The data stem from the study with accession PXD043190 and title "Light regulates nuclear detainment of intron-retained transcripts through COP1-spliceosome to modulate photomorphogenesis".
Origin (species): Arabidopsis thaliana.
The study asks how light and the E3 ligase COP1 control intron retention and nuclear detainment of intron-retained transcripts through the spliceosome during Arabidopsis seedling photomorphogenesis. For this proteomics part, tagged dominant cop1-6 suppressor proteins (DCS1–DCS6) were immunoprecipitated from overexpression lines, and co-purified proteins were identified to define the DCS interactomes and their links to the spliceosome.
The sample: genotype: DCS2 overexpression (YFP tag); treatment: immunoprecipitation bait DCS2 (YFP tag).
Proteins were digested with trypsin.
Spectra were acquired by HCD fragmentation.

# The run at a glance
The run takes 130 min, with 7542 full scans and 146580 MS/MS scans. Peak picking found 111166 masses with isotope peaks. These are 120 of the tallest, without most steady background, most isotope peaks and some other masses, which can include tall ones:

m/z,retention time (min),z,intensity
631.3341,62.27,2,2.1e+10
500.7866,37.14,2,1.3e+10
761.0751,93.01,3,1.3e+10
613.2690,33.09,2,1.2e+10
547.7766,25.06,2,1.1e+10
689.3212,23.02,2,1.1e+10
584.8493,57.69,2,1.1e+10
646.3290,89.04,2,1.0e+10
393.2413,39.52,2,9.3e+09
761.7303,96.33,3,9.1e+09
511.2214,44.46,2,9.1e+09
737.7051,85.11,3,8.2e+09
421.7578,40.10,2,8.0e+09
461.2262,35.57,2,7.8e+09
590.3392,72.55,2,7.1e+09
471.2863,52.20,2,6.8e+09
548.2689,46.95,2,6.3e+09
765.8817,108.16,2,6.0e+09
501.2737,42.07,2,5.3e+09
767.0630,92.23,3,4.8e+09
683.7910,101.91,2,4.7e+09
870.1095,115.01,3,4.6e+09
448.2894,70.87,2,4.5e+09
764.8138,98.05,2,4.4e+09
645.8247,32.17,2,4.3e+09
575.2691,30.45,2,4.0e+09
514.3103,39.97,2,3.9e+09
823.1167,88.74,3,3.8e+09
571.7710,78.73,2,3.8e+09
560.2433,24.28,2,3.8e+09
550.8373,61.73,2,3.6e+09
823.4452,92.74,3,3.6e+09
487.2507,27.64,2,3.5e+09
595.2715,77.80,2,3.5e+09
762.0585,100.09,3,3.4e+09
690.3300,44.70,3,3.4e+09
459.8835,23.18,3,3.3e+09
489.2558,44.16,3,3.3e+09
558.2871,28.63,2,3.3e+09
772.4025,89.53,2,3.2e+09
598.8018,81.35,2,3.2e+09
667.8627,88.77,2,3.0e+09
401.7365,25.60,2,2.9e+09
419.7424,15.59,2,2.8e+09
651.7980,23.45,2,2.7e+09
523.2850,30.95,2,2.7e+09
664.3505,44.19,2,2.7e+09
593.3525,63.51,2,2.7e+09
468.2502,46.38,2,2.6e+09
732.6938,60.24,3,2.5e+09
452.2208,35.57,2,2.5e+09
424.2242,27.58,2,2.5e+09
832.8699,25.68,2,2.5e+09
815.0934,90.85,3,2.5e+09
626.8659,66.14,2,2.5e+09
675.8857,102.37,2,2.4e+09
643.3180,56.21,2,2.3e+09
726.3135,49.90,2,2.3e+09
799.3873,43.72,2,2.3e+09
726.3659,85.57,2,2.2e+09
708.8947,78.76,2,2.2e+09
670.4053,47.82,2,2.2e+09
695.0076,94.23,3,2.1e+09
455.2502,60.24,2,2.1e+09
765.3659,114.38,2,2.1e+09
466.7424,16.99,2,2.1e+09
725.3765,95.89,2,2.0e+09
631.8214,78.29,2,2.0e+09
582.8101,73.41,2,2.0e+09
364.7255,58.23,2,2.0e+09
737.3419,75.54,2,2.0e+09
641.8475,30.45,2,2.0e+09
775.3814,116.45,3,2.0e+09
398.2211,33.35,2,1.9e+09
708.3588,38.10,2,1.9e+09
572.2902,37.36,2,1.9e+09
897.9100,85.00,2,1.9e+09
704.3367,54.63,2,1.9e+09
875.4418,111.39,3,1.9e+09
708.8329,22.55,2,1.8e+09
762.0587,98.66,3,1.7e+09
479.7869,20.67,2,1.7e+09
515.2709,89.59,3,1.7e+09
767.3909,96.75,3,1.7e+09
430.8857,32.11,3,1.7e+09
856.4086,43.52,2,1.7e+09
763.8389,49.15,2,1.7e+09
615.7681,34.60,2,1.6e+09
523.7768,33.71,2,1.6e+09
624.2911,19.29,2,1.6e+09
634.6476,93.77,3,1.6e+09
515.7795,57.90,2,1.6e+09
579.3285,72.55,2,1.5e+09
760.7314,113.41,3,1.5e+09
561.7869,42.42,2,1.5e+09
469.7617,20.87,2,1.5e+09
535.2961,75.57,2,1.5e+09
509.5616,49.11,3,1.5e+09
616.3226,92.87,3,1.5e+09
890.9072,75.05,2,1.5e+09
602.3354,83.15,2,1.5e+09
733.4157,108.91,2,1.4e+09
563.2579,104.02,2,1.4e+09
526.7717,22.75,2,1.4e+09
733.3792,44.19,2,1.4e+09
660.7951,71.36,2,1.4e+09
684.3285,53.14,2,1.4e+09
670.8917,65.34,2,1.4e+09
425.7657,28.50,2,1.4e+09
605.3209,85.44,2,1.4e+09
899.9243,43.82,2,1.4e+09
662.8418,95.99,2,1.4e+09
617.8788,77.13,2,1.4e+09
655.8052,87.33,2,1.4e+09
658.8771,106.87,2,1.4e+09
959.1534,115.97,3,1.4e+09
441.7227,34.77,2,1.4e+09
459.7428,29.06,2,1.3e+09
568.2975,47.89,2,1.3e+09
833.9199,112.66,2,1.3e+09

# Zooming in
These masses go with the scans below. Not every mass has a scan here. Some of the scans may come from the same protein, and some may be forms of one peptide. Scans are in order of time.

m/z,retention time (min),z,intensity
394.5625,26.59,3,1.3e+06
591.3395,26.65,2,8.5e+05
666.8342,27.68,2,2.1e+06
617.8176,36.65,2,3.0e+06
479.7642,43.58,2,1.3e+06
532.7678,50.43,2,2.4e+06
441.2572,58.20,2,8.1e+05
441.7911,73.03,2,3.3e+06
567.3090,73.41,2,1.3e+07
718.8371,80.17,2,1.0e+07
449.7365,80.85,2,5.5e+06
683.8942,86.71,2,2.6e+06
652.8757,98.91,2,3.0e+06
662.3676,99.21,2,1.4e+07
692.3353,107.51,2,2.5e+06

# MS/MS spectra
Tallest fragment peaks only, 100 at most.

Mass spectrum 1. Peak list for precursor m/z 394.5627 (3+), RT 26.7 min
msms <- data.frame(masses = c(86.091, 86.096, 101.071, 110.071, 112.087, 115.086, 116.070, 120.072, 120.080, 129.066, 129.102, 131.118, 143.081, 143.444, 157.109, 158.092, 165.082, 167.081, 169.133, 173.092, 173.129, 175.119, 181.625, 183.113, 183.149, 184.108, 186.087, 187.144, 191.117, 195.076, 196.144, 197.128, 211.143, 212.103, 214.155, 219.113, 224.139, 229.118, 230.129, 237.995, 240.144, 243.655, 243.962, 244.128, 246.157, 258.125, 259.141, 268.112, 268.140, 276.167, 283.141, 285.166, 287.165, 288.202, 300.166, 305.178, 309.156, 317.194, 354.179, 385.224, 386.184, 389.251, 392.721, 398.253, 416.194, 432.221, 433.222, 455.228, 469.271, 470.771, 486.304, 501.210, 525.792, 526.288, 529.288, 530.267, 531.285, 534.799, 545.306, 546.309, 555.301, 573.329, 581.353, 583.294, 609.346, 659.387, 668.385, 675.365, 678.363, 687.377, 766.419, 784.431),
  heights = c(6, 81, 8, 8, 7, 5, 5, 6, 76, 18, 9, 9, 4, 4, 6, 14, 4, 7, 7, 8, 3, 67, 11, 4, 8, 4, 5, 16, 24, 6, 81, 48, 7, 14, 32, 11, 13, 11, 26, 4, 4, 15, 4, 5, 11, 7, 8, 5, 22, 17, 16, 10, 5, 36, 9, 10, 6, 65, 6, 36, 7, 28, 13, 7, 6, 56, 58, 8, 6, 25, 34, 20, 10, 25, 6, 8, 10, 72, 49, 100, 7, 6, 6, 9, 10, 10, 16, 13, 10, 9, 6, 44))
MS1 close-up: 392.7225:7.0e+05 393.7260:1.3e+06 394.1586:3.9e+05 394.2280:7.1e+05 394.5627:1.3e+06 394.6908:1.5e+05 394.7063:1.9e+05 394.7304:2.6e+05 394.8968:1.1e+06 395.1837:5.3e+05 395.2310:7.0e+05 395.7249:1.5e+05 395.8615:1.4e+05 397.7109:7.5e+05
Proposed peptides: {"LQRPGGSPLTR": "confident, 99%"}
Protein: Protein NRT1/ PTR FAMILY 8.1 (NPF8.1, Q9M390)
Matched peaks: 86.096 is imm. L/I, 101.071 is imm. Q, 112.087 is imm. R-NH3, 157.109 is y1-H2O, 158.092 is y1-NH3, 175.119 is y1, 191.117 is b3-NH3++, 212.103 is int(PGG), 214.155 is a2, 224.139 is b2-H2O, 243.655 is y4++, 259.141 is y2-NH3, 276.167 is y2, 305.178 is b6++, 389.251 is y3, 392.721 is y8++, 398.253 is b3, 469.271 is y4-NH3, 470.771 is y9++, 486.304 is y4, 525.792 is y10-H2O++, 526.288 is y10-NH3++, 534.799 is y10++, 573.329 is y5, 581.353 is a6, 609.346 is b6, 678.363 is b7-H2O, 687.377 is y7, 766.419 is y8-H2O, 784.431 is y8

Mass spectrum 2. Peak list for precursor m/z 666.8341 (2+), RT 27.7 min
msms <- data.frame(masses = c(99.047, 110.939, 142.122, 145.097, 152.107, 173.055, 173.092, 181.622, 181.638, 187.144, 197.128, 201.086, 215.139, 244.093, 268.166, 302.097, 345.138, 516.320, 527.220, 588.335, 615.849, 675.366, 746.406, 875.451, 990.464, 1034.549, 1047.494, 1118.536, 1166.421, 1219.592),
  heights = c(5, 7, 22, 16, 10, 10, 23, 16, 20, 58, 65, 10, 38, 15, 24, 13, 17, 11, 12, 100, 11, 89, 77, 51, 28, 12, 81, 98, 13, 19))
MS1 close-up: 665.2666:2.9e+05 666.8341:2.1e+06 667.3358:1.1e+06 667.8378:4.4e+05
Proposed peptides: {"LTAGDEASPSGTVK": "confident, 99%"}
Protein: Regulator of nonsense transcripts UPF2 (UPF2, F4IUX6)
Matched peaks: 145.097 is int(TA-CO), 173.055 is int(GD), 173.092 is int(TA), 187.144 is a2, 197.128 is b2-H2O, 201.086 is int(EA), 215.139 is b2, 244.093 is int(AGD), 268.166 is b3-H2O, 302.097 is int(GDE), 345.138 is int(TAGD), 588.335 is y6, 675.366 is y7, 746.406 is y8, 875.451 is y9, 990.464 is y10, 1047.494 is y11, 1118.536 is y12, 1219.592 is y13

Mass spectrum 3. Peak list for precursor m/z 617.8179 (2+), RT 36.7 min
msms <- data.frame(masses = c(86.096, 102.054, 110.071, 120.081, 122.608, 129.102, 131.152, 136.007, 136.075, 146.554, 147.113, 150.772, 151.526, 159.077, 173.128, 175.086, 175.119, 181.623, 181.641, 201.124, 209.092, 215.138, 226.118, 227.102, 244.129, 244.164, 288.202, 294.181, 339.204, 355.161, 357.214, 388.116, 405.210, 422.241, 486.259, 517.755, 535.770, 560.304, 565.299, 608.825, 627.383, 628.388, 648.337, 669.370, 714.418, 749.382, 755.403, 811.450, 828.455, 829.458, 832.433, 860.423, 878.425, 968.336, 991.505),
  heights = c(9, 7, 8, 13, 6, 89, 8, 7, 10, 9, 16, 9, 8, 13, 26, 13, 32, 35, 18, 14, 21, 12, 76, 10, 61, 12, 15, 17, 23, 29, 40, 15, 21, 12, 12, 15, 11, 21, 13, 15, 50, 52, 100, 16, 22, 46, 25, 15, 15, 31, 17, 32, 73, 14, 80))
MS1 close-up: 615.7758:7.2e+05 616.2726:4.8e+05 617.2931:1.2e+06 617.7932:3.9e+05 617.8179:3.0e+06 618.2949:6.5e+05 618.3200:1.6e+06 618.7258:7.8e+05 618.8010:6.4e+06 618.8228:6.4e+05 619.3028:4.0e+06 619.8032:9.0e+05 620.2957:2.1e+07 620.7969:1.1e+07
Proposed peptides: {"DKIETPEQFK": "confident, 99%"}
Protein: Pyrophosphate--fructose 6-phosphate 1-phosphotransferase subunit beta 2 (PFP-BETA2, F4JGR5)
Matched peaks: 86.096 is imm. L/I, 102.054 is imm. E, 120.081 is imm. F, 129.102 is y1-H2O, 147.113 is y1, 226.118 is b2-H2O, 227.102 is b2-NH3, 244.129 is b2, 294.181 is y2, 339.204 is b3-H2O, 355.161 is int(PEQ), 357.214 is b3, 405.210 is y3-NH3, 422.241 is y3, 486.259 is b4, 560.304 is y9++, 648.337 is y5, 749.382 is y6, 860.423 is y7-H2O, 878.425 is y7, 991.505 is y8

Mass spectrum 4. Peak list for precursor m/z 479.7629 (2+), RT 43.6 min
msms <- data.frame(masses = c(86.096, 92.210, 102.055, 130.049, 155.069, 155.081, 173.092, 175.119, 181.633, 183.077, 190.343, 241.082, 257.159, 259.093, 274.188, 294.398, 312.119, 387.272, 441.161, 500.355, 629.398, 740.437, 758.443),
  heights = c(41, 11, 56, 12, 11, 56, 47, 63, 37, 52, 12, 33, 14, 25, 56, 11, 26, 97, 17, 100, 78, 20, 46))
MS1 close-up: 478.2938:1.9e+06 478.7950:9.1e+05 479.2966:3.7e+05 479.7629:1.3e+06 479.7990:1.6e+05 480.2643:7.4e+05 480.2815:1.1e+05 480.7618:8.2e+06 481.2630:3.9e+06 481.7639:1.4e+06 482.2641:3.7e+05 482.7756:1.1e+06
Proposed peptides: {"EAEELLVR": "confident, 99%"}
Protein: Pentatricopeptide repeat-containing protein At3g61520, mitochondrial (At3g61520, Q9M316) (or a close relative)
Matched peaks: 86.096 is imm. L/I, 102.055 is a1, 173.092 is a2, 175.119 is y1, 183.077 is b2-H2O, 241.082 is int(EE-H2O), 257.159 is y2-NH3, 259.093 is int(EE), 274.188 is y2, 312.119 is b3-H2O, 387.272 is y3, 441.161 is b4-H2O, 500.355 is y4, 629.398 is y5, 740.437 is y6-H2O, 758.443 is y6

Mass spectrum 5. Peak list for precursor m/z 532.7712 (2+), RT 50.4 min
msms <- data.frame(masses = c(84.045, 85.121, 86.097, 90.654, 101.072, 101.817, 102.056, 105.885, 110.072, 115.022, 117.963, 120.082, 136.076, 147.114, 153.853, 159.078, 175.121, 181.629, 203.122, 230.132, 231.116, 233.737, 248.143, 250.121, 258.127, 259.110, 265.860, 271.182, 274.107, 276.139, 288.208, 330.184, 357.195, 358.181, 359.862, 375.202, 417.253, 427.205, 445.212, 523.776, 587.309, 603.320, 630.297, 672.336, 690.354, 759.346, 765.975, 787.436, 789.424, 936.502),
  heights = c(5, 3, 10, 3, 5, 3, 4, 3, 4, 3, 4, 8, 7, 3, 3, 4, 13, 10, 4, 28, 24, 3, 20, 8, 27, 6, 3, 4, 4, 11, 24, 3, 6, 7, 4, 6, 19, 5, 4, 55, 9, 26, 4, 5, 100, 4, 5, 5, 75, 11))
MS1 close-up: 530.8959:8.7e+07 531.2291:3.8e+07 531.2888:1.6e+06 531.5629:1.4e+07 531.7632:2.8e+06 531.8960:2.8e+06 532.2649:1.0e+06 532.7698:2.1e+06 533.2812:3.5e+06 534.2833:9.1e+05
Proposed peptides: {"QFVSADELR": "confident, 99%"}
Protein: NO-associated protein 1, chloroplastic/mitochondrial (NOA1, Q66GP9)
Matched peaks: 84.045 is imm. E-H2O, 86.097 is imm. L/I, 101.072 is a1, 102.056 is imm. E, 120.082 is imm. F, 159.078 is int(SA), 175.121 is y1, 248.143 is a2, 258.127 is b2-H2O, 259.110 is b2-NH3, 271.182 is y2-NH3, 274.107 is int(SAD), 276.139 is b2, 288.208 is y2, 357.195 is b3-H2O, 358.181 is b3-NH3, 417.253 is y3, 445.212 is b4-NH3, 523.776 is precursor-H2O++, 603.320 is y5, 630.297 is b6-H2O, 672.336 is y6-H2O, 690.354 is y6, 759.346 is b7-H2O, 789.424 is y7, 936.502 is y8

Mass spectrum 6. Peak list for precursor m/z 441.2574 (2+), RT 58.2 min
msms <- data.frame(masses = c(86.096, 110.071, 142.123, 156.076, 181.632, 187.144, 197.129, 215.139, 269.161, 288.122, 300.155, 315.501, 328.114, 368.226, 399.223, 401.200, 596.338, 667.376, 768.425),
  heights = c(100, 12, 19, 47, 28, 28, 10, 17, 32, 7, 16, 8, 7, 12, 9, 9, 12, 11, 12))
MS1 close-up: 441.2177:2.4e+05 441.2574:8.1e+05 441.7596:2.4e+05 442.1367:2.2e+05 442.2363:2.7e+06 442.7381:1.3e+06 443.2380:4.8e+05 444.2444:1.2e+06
Proposed peptides: {"ITADIVLH": "confident, 99%"}
Protein: Pentatricopeptide repeat-containing protein At3g61520, mitochondrial (At3g61520, Q9M316) (or a close relative)
Matched peaks: 86.096 is imm. L/I, 110.071 is imm. H, 156.076 is y1, 187.144 is a2, 197.129 is b2-H2O, 215.139 is b2, 269.161 is y2, 300.155 is int(ADI), 368.226 is y3, 399.223 is int(ADIV), 401.200 is b4, 596.338 is y5, 667.376 is y6, 768.425 is y7

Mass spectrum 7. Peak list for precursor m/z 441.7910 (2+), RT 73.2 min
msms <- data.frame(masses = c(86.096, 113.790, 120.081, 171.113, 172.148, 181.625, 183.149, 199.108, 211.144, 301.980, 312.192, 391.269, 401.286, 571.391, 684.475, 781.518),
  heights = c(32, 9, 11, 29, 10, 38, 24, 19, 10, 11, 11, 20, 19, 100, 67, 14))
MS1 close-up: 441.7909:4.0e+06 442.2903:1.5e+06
Proposed peptides: {"TPLGIIIR": "confident, 99%"}
Protein: Transmembrane protein (AN1_LOCUS3774, A0A654ERV8)
Matched peaks: 86.096 is imm. L/I, 171.113 is a2, 183.149 is int(PL-CO), 199.108 is b2, 211.144 is int(PL), 312.192 is b3, 391.269 is y7++, 401.286 is y3, 571.391 is y5, 684.475 is y6

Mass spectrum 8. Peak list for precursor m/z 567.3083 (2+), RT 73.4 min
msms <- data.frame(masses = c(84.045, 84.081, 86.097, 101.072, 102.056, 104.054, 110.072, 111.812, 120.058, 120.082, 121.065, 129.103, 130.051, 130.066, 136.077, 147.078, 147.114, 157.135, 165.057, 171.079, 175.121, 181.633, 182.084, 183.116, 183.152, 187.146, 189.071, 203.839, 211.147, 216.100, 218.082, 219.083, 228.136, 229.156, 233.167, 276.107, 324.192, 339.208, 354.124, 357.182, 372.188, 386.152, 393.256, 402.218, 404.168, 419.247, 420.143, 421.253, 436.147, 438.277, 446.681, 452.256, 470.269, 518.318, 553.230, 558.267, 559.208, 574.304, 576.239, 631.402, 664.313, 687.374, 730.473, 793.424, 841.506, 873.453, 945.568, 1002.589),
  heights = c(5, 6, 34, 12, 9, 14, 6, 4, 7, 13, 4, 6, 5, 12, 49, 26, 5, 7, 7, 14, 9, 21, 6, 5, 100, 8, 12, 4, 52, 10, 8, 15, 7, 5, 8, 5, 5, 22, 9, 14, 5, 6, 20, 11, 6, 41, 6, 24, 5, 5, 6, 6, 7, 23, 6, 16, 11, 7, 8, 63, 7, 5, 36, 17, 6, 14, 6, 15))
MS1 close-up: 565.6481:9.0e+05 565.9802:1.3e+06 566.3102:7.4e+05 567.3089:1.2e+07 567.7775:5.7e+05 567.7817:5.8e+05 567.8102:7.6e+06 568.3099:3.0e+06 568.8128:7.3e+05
Proposed peptides: {"MGSQVLVPFR": "confident, 99%"}
Protein: NADH dehydrogenase [ubiquinone] 1 alpha subcomplex subunit 9, mitochondrial (At2g20360, Q9SK66)
Matched peaks: 84.045 is imm. Q-NH3, 86.097 is imm. L/I, 101.072 is imm. Q, 104.054 is imm. M, 120.082 is imm. F, 175.121 is y1, 189.071 is b2, 276.107 is b3, 386.152 is b4-H2O, 402.218 is y3-NH3, 404.168 is b4, 419.247 is y3, 421.253 is y7-NH3++, 518.318 is y4, 631.402 is y5, 730.473 is y6, 841.506 is y7-NH3, 945.568 is y8, 1002.589 is y9

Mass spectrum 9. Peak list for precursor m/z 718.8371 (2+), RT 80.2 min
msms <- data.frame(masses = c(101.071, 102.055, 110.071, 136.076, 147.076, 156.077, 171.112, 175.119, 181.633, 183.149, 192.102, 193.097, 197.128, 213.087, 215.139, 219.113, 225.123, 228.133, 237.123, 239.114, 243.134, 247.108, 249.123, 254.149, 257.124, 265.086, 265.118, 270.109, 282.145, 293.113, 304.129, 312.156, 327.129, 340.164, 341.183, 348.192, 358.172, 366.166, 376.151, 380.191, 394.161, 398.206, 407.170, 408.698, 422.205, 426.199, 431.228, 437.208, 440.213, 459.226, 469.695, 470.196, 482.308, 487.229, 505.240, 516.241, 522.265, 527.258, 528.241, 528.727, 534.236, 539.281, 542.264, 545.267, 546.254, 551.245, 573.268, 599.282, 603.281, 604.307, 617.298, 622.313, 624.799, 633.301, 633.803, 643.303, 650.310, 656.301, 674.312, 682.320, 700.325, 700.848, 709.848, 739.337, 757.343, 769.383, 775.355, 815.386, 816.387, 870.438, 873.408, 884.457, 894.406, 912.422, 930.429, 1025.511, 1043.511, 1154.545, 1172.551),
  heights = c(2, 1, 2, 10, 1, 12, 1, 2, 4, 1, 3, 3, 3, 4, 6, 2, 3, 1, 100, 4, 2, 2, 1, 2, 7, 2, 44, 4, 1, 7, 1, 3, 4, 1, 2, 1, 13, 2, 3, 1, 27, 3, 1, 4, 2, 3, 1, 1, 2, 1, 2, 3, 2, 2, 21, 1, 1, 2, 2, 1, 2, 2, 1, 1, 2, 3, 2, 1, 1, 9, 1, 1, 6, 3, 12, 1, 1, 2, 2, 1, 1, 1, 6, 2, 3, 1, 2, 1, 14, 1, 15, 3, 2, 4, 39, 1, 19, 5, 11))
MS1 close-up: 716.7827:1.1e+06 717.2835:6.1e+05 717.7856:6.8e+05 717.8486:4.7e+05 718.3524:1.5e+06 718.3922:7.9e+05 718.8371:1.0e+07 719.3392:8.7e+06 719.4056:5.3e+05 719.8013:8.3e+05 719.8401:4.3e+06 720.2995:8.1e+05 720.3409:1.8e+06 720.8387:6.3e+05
Proposed peptides: {"TYELGGPDVFTTH": "confident, 99%"}
Protein: NADH dehydrogenase [ubiquinone] 1 alpha subcomplex subunit 9, mitochondrial (At2g20360, Q9SK66)
Matched peaks: 102.055 is imm. E, 110.071 is imm. H, 136.076 is imm. Y, 156.077 is y1, 171.112 is int(LG), 213.087 is int(PD), 215.139 is int(EL-CO), 225.123 is int(EL-H2O), 228.133 is int(LGG), 237.123 is a2, 239.114 is y2-H2O, 243.134 is int(EL), 247.108 is b2-H2O, 249.123 is int(FT), 257.124 is y2, 265.118 is b2, 270.109 is int(GPD), 293.113 is int(YE), 312.156 is int(PDV), 327.129 is int(GGPD), 340.164 is y3-H2O, 348.192 is int(VFT), 358.172 is y3, 366.166 is a3, 376.151 is b3-H2O, 394.161 is b3, 408.698 is y7++, 437.208 is y8++, 459.226 is int(PDVF), 487.229 is y4-H2O, 505.240 is y4, 522.265 is y10++, 546.254 is b5-H2O, 603.281 is b6-H2O, 604.307 is y5, 700.325 is b7-H2O, 816.387 is y7, 873.408 is y8, 912.422 is y9-H2O, 930.429 is y9, 1025.511 is y10-H2O, 1043.511 is y10, 1154.545 is y11-H2O, 1172.551 is y11

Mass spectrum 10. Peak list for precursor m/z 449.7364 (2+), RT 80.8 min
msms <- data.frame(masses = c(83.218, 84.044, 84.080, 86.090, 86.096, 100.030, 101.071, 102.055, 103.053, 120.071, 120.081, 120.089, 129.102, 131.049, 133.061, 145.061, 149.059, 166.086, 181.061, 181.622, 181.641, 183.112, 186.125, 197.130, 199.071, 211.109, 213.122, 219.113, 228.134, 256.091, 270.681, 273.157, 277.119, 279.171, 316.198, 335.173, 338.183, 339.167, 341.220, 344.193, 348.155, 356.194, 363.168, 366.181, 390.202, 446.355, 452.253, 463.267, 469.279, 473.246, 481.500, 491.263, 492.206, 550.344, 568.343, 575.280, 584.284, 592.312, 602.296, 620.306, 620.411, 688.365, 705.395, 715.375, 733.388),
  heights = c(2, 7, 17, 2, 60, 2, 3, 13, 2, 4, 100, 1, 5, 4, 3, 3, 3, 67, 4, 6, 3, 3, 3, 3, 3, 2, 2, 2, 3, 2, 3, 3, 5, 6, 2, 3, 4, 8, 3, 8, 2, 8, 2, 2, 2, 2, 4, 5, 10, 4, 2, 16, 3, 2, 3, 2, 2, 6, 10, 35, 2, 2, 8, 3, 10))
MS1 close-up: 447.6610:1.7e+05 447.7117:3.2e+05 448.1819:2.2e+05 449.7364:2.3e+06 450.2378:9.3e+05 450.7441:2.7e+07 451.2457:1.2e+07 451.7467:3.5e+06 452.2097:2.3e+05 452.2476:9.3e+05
Proposed peptides: {"KGSAFELF": "confident, 99%"}
Protein: Transmembrane protein (AN1_LOCUS3774, A0A654ERV8)
Matched peaks: 84.044 is imm. E-H2O, 84.080 is imm. K-NH3, 86.096 is imm. L/I, 102.055 is imm. E, 120.081 is imm. F, 145.061 is int(GS), 166.086 is y1, 186.125 is b2, 219.113 is int(AF), 273.157 is b3, 277.119 is int(FE), 279.171 is y2, 316.198 is a4, 344.193 is b4, 348.155 is int(AFE), 363.168 is int(GSAF), 390.202 is y3-H2O, 463.267 is a5, 473.246 is b5-H2O, 491.263 is b5, 592.312 is a6, 602.296 is b6-H2O, 620.306 is b6, 705.395 is a7, 715.375 is b7-H2O, 733.388 is b7

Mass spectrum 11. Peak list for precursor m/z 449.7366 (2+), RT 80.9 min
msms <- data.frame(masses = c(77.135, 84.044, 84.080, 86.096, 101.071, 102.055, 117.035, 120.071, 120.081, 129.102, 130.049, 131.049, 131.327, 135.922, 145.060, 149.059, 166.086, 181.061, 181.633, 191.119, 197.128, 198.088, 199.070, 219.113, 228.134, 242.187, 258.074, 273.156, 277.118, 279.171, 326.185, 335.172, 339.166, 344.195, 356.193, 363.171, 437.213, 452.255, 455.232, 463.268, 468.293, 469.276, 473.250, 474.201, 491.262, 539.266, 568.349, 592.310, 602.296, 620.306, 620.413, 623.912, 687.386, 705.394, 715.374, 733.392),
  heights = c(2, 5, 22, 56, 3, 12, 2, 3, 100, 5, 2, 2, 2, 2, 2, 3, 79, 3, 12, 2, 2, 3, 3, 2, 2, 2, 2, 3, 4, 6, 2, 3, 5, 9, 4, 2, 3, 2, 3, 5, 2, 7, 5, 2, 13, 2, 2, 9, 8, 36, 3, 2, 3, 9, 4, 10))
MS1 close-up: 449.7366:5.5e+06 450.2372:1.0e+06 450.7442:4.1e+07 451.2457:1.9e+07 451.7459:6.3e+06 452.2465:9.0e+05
Same precursor as scan 10 and at about the same time. Shared peaks include that scan's b3, b4, b5, b6, b7, y1 and y2.
Proposed peptides: {"KGSAFELF": "confident, 98%"}
Protein: Transmembrane protein (AN1_LOCUS3774, A0A654ERV8)
Matched peaks: 84.044 is imm. E-H2O, 84.080 is imm. K-NH3, 86.096 is imm. L/I, 102.055 is imm. E, 120.081 is imm. F, 145.060 is int(GS), 166.086 is y1, 191.119 is int(AF-CO), 219.113 is int(AF), 273.156 is b3, 277.118 is int(FE), 279.171 is y2, 326.185 is b4-H2O, 344.195 is b4, 463.268 is a5, 473.250 is b5-H2O, 491.262 is b5, 592.310 is a6, 602.296 is b6-H2O, 620.306 is b6, 705.394 is a7, 715.374 is b7-H2O, 733.392 is b7

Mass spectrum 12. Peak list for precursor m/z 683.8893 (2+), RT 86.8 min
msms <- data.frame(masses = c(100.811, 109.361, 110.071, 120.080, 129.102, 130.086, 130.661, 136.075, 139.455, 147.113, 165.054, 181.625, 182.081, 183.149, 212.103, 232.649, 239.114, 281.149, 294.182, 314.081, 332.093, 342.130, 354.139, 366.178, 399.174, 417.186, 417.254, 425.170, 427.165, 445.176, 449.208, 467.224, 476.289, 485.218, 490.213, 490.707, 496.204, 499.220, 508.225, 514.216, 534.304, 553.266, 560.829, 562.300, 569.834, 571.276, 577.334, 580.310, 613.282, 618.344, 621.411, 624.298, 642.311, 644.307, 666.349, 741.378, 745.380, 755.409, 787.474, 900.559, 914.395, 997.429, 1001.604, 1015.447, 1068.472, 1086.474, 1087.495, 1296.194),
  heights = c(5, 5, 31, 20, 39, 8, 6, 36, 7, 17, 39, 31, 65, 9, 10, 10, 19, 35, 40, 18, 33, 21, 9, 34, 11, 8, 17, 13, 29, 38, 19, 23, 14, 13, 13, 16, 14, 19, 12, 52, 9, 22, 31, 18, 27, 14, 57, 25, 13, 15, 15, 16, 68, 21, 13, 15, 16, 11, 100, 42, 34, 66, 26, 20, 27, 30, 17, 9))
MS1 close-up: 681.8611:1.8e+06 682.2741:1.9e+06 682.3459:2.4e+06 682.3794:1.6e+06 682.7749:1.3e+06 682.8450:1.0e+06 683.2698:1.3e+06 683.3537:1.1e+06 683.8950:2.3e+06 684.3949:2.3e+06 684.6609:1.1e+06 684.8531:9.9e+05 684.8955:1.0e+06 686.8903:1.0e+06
Proposed peptides: {"IDHTLPLPSVFK": "confident, 99%"}
Protein: Pyrophosphate--fructose 6-phosphate 1-phosphotransferase subunit beta 2 (PFP-BETA2, F4JGR5)
Matched peaks: 110.071 is imm. H, 120.080 is imm. F, 129.102 is y1-H2O, 130.086 is y1-NH3, 147.113 is y1, 294.182 is y2, 354.139 is int(DHT), 366.178 is b3, 467.224 is b4, 560.829 is y10-H2O++, 562.300 is b5-H2O, 569.834 is y10++, 577.334 is y5, 580.310 is b5, 618.344 is y11-H2O++, 787.474 is y7, 900.559 is y8, 1001.604 is y9

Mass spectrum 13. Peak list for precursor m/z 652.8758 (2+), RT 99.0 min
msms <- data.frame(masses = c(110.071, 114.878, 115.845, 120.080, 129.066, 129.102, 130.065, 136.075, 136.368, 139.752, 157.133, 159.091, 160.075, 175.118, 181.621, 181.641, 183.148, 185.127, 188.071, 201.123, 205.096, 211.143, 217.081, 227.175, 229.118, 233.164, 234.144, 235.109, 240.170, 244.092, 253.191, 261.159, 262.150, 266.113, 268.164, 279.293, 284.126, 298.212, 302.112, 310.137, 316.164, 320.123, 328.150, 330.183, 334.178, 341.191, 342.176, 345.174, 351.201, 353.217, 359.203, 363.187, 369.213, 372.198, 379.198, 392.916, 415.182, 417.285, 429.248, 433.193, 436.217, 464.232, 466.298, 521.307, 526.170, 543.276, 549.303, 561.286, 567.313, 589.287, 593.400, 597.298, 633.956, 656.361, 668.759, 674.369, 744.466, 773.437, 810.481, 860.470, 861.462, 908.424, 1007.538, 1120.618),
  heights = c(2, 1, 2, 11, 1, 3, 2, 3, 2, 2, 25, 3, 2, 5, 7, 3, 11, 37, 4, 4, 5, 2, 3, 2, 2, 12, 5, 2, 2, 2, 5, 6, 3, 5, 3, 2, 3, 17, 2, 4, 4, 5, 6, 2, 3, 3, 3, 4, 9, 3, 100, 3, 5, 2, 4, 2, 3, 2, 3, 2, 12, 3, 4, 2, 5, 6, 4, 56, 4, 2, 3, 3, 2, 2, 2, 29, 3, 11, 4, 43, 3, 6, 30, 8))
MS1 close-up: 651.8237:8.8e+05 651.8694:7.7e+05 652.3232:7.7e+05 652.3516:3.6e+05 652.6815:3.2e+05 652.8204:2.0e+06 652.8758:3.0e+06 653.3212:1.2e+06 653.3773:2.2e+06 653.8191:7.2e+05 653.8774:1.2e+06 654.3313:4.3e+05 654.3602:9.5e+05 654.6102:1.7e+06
Proposed peptides: {"ALLFSVLPTESK": "confident, 99%"}
Protein: Transmembrane protein (AN1_LOCUS3774, A0A654ERV8)
Matched peaks: 120.080 is imm. F, 129.102 is y1-H2O, 157.133 is a2, 183.148 is int(LP-CO), 185.127 is b2, 211.143 is int(LP), 217.081 is int(ES), 227.175 is int(LL), 233.164 is int(LF-CO), 234.144 is y2, 235.109 is int(FS), 261.159 is int(LF), 298.212 is b3, 310.137 is int(PTE-H2O), 316.164 is int(FSV-H2O), 328.150 is int(PTE), 334.178 is int(FSV), 345.174 is y3-H2O, 363.187 is y3, 415.182 is int(PTES), 464.232 is y4, 543.276 is y5-H2O, 561.286 is y5, 656.361 is y6-H2O, 674.369 is y6, 744.466 is b7, 773.437 is y7, 860.470 is y8, 1007.538 is y9, 1120.618 is y10

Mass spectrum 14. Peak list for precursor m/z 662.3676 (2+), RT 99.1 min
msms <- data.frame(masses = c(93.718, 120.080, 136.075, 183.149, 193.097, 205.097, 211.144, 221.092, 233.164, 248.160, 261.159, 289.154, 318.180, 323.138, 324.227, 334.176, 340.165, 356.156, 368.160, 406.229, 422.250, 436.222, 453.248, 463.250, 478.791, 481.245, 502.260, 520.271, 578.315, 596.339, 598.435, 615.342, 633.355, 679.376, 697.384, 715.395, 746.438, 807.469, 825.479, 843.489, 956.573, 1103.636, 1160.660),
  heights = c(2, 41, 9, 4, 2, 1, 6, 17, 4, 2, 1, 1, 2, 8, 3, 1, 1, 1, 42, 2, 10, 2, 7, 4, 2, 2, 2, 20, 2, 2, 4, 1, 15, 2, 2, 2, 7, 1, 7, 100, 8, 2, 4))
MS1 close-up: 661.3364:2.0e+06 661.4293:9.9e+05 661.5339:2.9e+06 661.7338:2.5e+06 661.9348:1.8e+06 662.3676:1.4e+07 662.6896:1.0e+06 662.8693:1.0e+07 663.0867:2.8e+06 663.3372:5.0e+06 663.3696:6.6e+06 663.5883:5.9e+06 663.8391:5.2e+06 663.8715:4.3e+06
Proposed peptides: {"YGFLPLIGGGTTK": "confident, 99%"}
Protein: NADH dehydrogenase [ubiquinone] 1 alpha subcomplex subunit 9, mitochondrial (At2g20360, Q9SK66)
Matched peaks: 120.080 is imm. F, 136.075 is imm. Y, 183.149 is int(LP-CO), 193.097 is a2, 205.097 is int(GF), 211.144 is int(LP), 221.092 is b2, 233.164 is int(FL-CO), 248.160 is y2, 261.159 is int(FL), 318.180 is int(GFL), 324.227 is int(LPL), 340.165 is a3, 368.160 is b3, 406.229 is y4, 422.250 is y9++, 453.248 is a4, 463.250 is y5, 478.791 is y10++, 481.245 is b4, 502.260 is y6-H2O, 520.271 is y6, 615.342 is y7-H2O, 633.355 is y7, 746.438 is y8, 825.479 is y9-H2O, 843.489 is y9, 956.573 is y10, 1103.636 is y11, 1160.660 is y12

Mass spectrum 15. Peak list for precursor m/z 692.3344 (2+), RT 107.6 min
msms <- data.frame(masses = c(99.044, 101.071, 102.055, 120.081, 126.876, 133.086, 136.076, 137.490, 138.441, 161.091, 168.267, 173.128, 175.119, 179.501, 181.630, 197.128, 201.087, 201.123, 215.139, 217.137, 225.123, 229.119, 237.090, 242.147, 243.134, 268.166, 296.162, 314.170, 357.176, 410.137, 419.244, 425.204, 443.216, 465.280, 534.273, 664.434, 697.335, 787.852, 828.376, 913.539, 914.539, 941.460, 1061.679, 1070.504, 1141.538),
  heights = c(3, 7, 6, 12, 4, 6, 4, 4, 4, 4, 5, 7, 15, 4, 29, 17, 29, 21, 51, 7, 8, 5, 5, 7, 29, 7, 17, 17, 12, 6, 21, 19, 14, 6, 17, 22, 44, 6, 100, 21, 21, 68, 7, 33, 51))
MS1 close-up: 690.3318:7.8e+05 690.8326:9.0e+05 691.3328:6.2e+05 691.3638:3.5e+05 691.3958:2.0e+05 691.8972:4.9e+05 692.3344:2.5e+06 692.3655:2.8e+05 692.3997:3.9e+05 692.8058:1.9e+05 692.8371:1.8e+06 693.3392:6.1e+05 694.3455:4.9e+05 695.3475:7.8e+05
Proposed peptides: {"ELAEIMYDMIR": "confident, 99%"}
Protein: NADH dehydrogenase [ubiquinone] 1 alpha subcomplex subunit 9, mitochondrial (At2g20360, Q9SK66)
Matched peaks: 102.055 is a1, 136.076 is imm. Y, 175.119 is y1, 201.087 is int(AE), 215.139 is a2, 225.123 is b2-H2O, 243.134 is b2, 296.162 is b3-H2O, 314.170 is b3, 410.137 is int(MYD), 419.244 is y3, 425.204 is b4-H2O, 443.216 is b4, 534.273 is y4, 697.335 is y5, 828.376 is y6, 941.460 is y7, 1070.504 is y8, 1141.538 is y9

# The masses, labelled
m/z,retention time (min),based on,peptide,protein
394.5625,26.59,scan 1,LQRPGGSPLTR,NPF8.1
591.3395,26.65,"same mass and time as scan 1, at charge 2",LQRPGGSPLTR,NPF8.1
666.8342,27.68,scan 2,LTAGDEASPSGTVK,UPF2
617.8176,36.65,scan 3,DKIETPEQFK,PFP-BETA2
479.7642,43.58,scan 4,EAEELLVR,At3g61520 (or a close relative)
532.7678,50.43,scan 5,QFVSADELR,NOA1
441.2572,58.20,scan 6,ITADIVLH,At3g61520 (or a close relative)
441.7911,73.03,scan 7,TPLGIIIR,Transmembrane protein (A0A654ERV8)
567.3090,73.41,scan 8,MGSQVLVPFR,At2g20360
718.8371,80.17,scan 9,TYELGGPDVFTTH,At2g20360
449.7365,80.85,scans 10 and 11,KGSAFELF,Transmembrane protein (A0A654ERV8)
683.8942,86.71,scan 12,IDHTLPLPSVFK,PFP-BETA2
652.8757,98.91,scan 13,ALLFSVLPTESK,Transmembrane protein (A0A654ERV8)
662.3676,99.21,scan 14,YGFLPLIGGGTTK,At2g20360
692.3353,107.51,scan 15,ELAEIMYDMIR,At2g20360

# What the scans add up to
- Scans 3 and 12: 2 peptides of Pyrophosphate--fructose 6-phosphate 1-phosphotransferase subunit beta 2 (PFP-BETA2, F4JGR5). These scans cover residues 38-49 and 172-181 of its 569 residues.
- Scans 4 and 6: 2 peptides of Pentatricopeptide repeat-containing protein At3g61520, mitochondrial (At3g61520, Q9M316). These scans cover residues 223-230 and 388-395 of its 766 residues. Each could also come from a close relative.
- Scans 7, 10, 11 and 13: 3 peptides of Transmembrane protein (AN1_LOCUS3774, A0A654ERV8). These scans cover residues 185-192, 221-232 and 240-247 of its 269 residues.
- Scans 8, 9, 14 and 15: 4 peptides of NADH dehydrogenase [ubiquinone] 1 alpha subcomplex subunit 9, mitochondrial (At2g20360, Q9SK66). These scans cover residues 91-100, 240-252 and 279-302 of its 402 residues.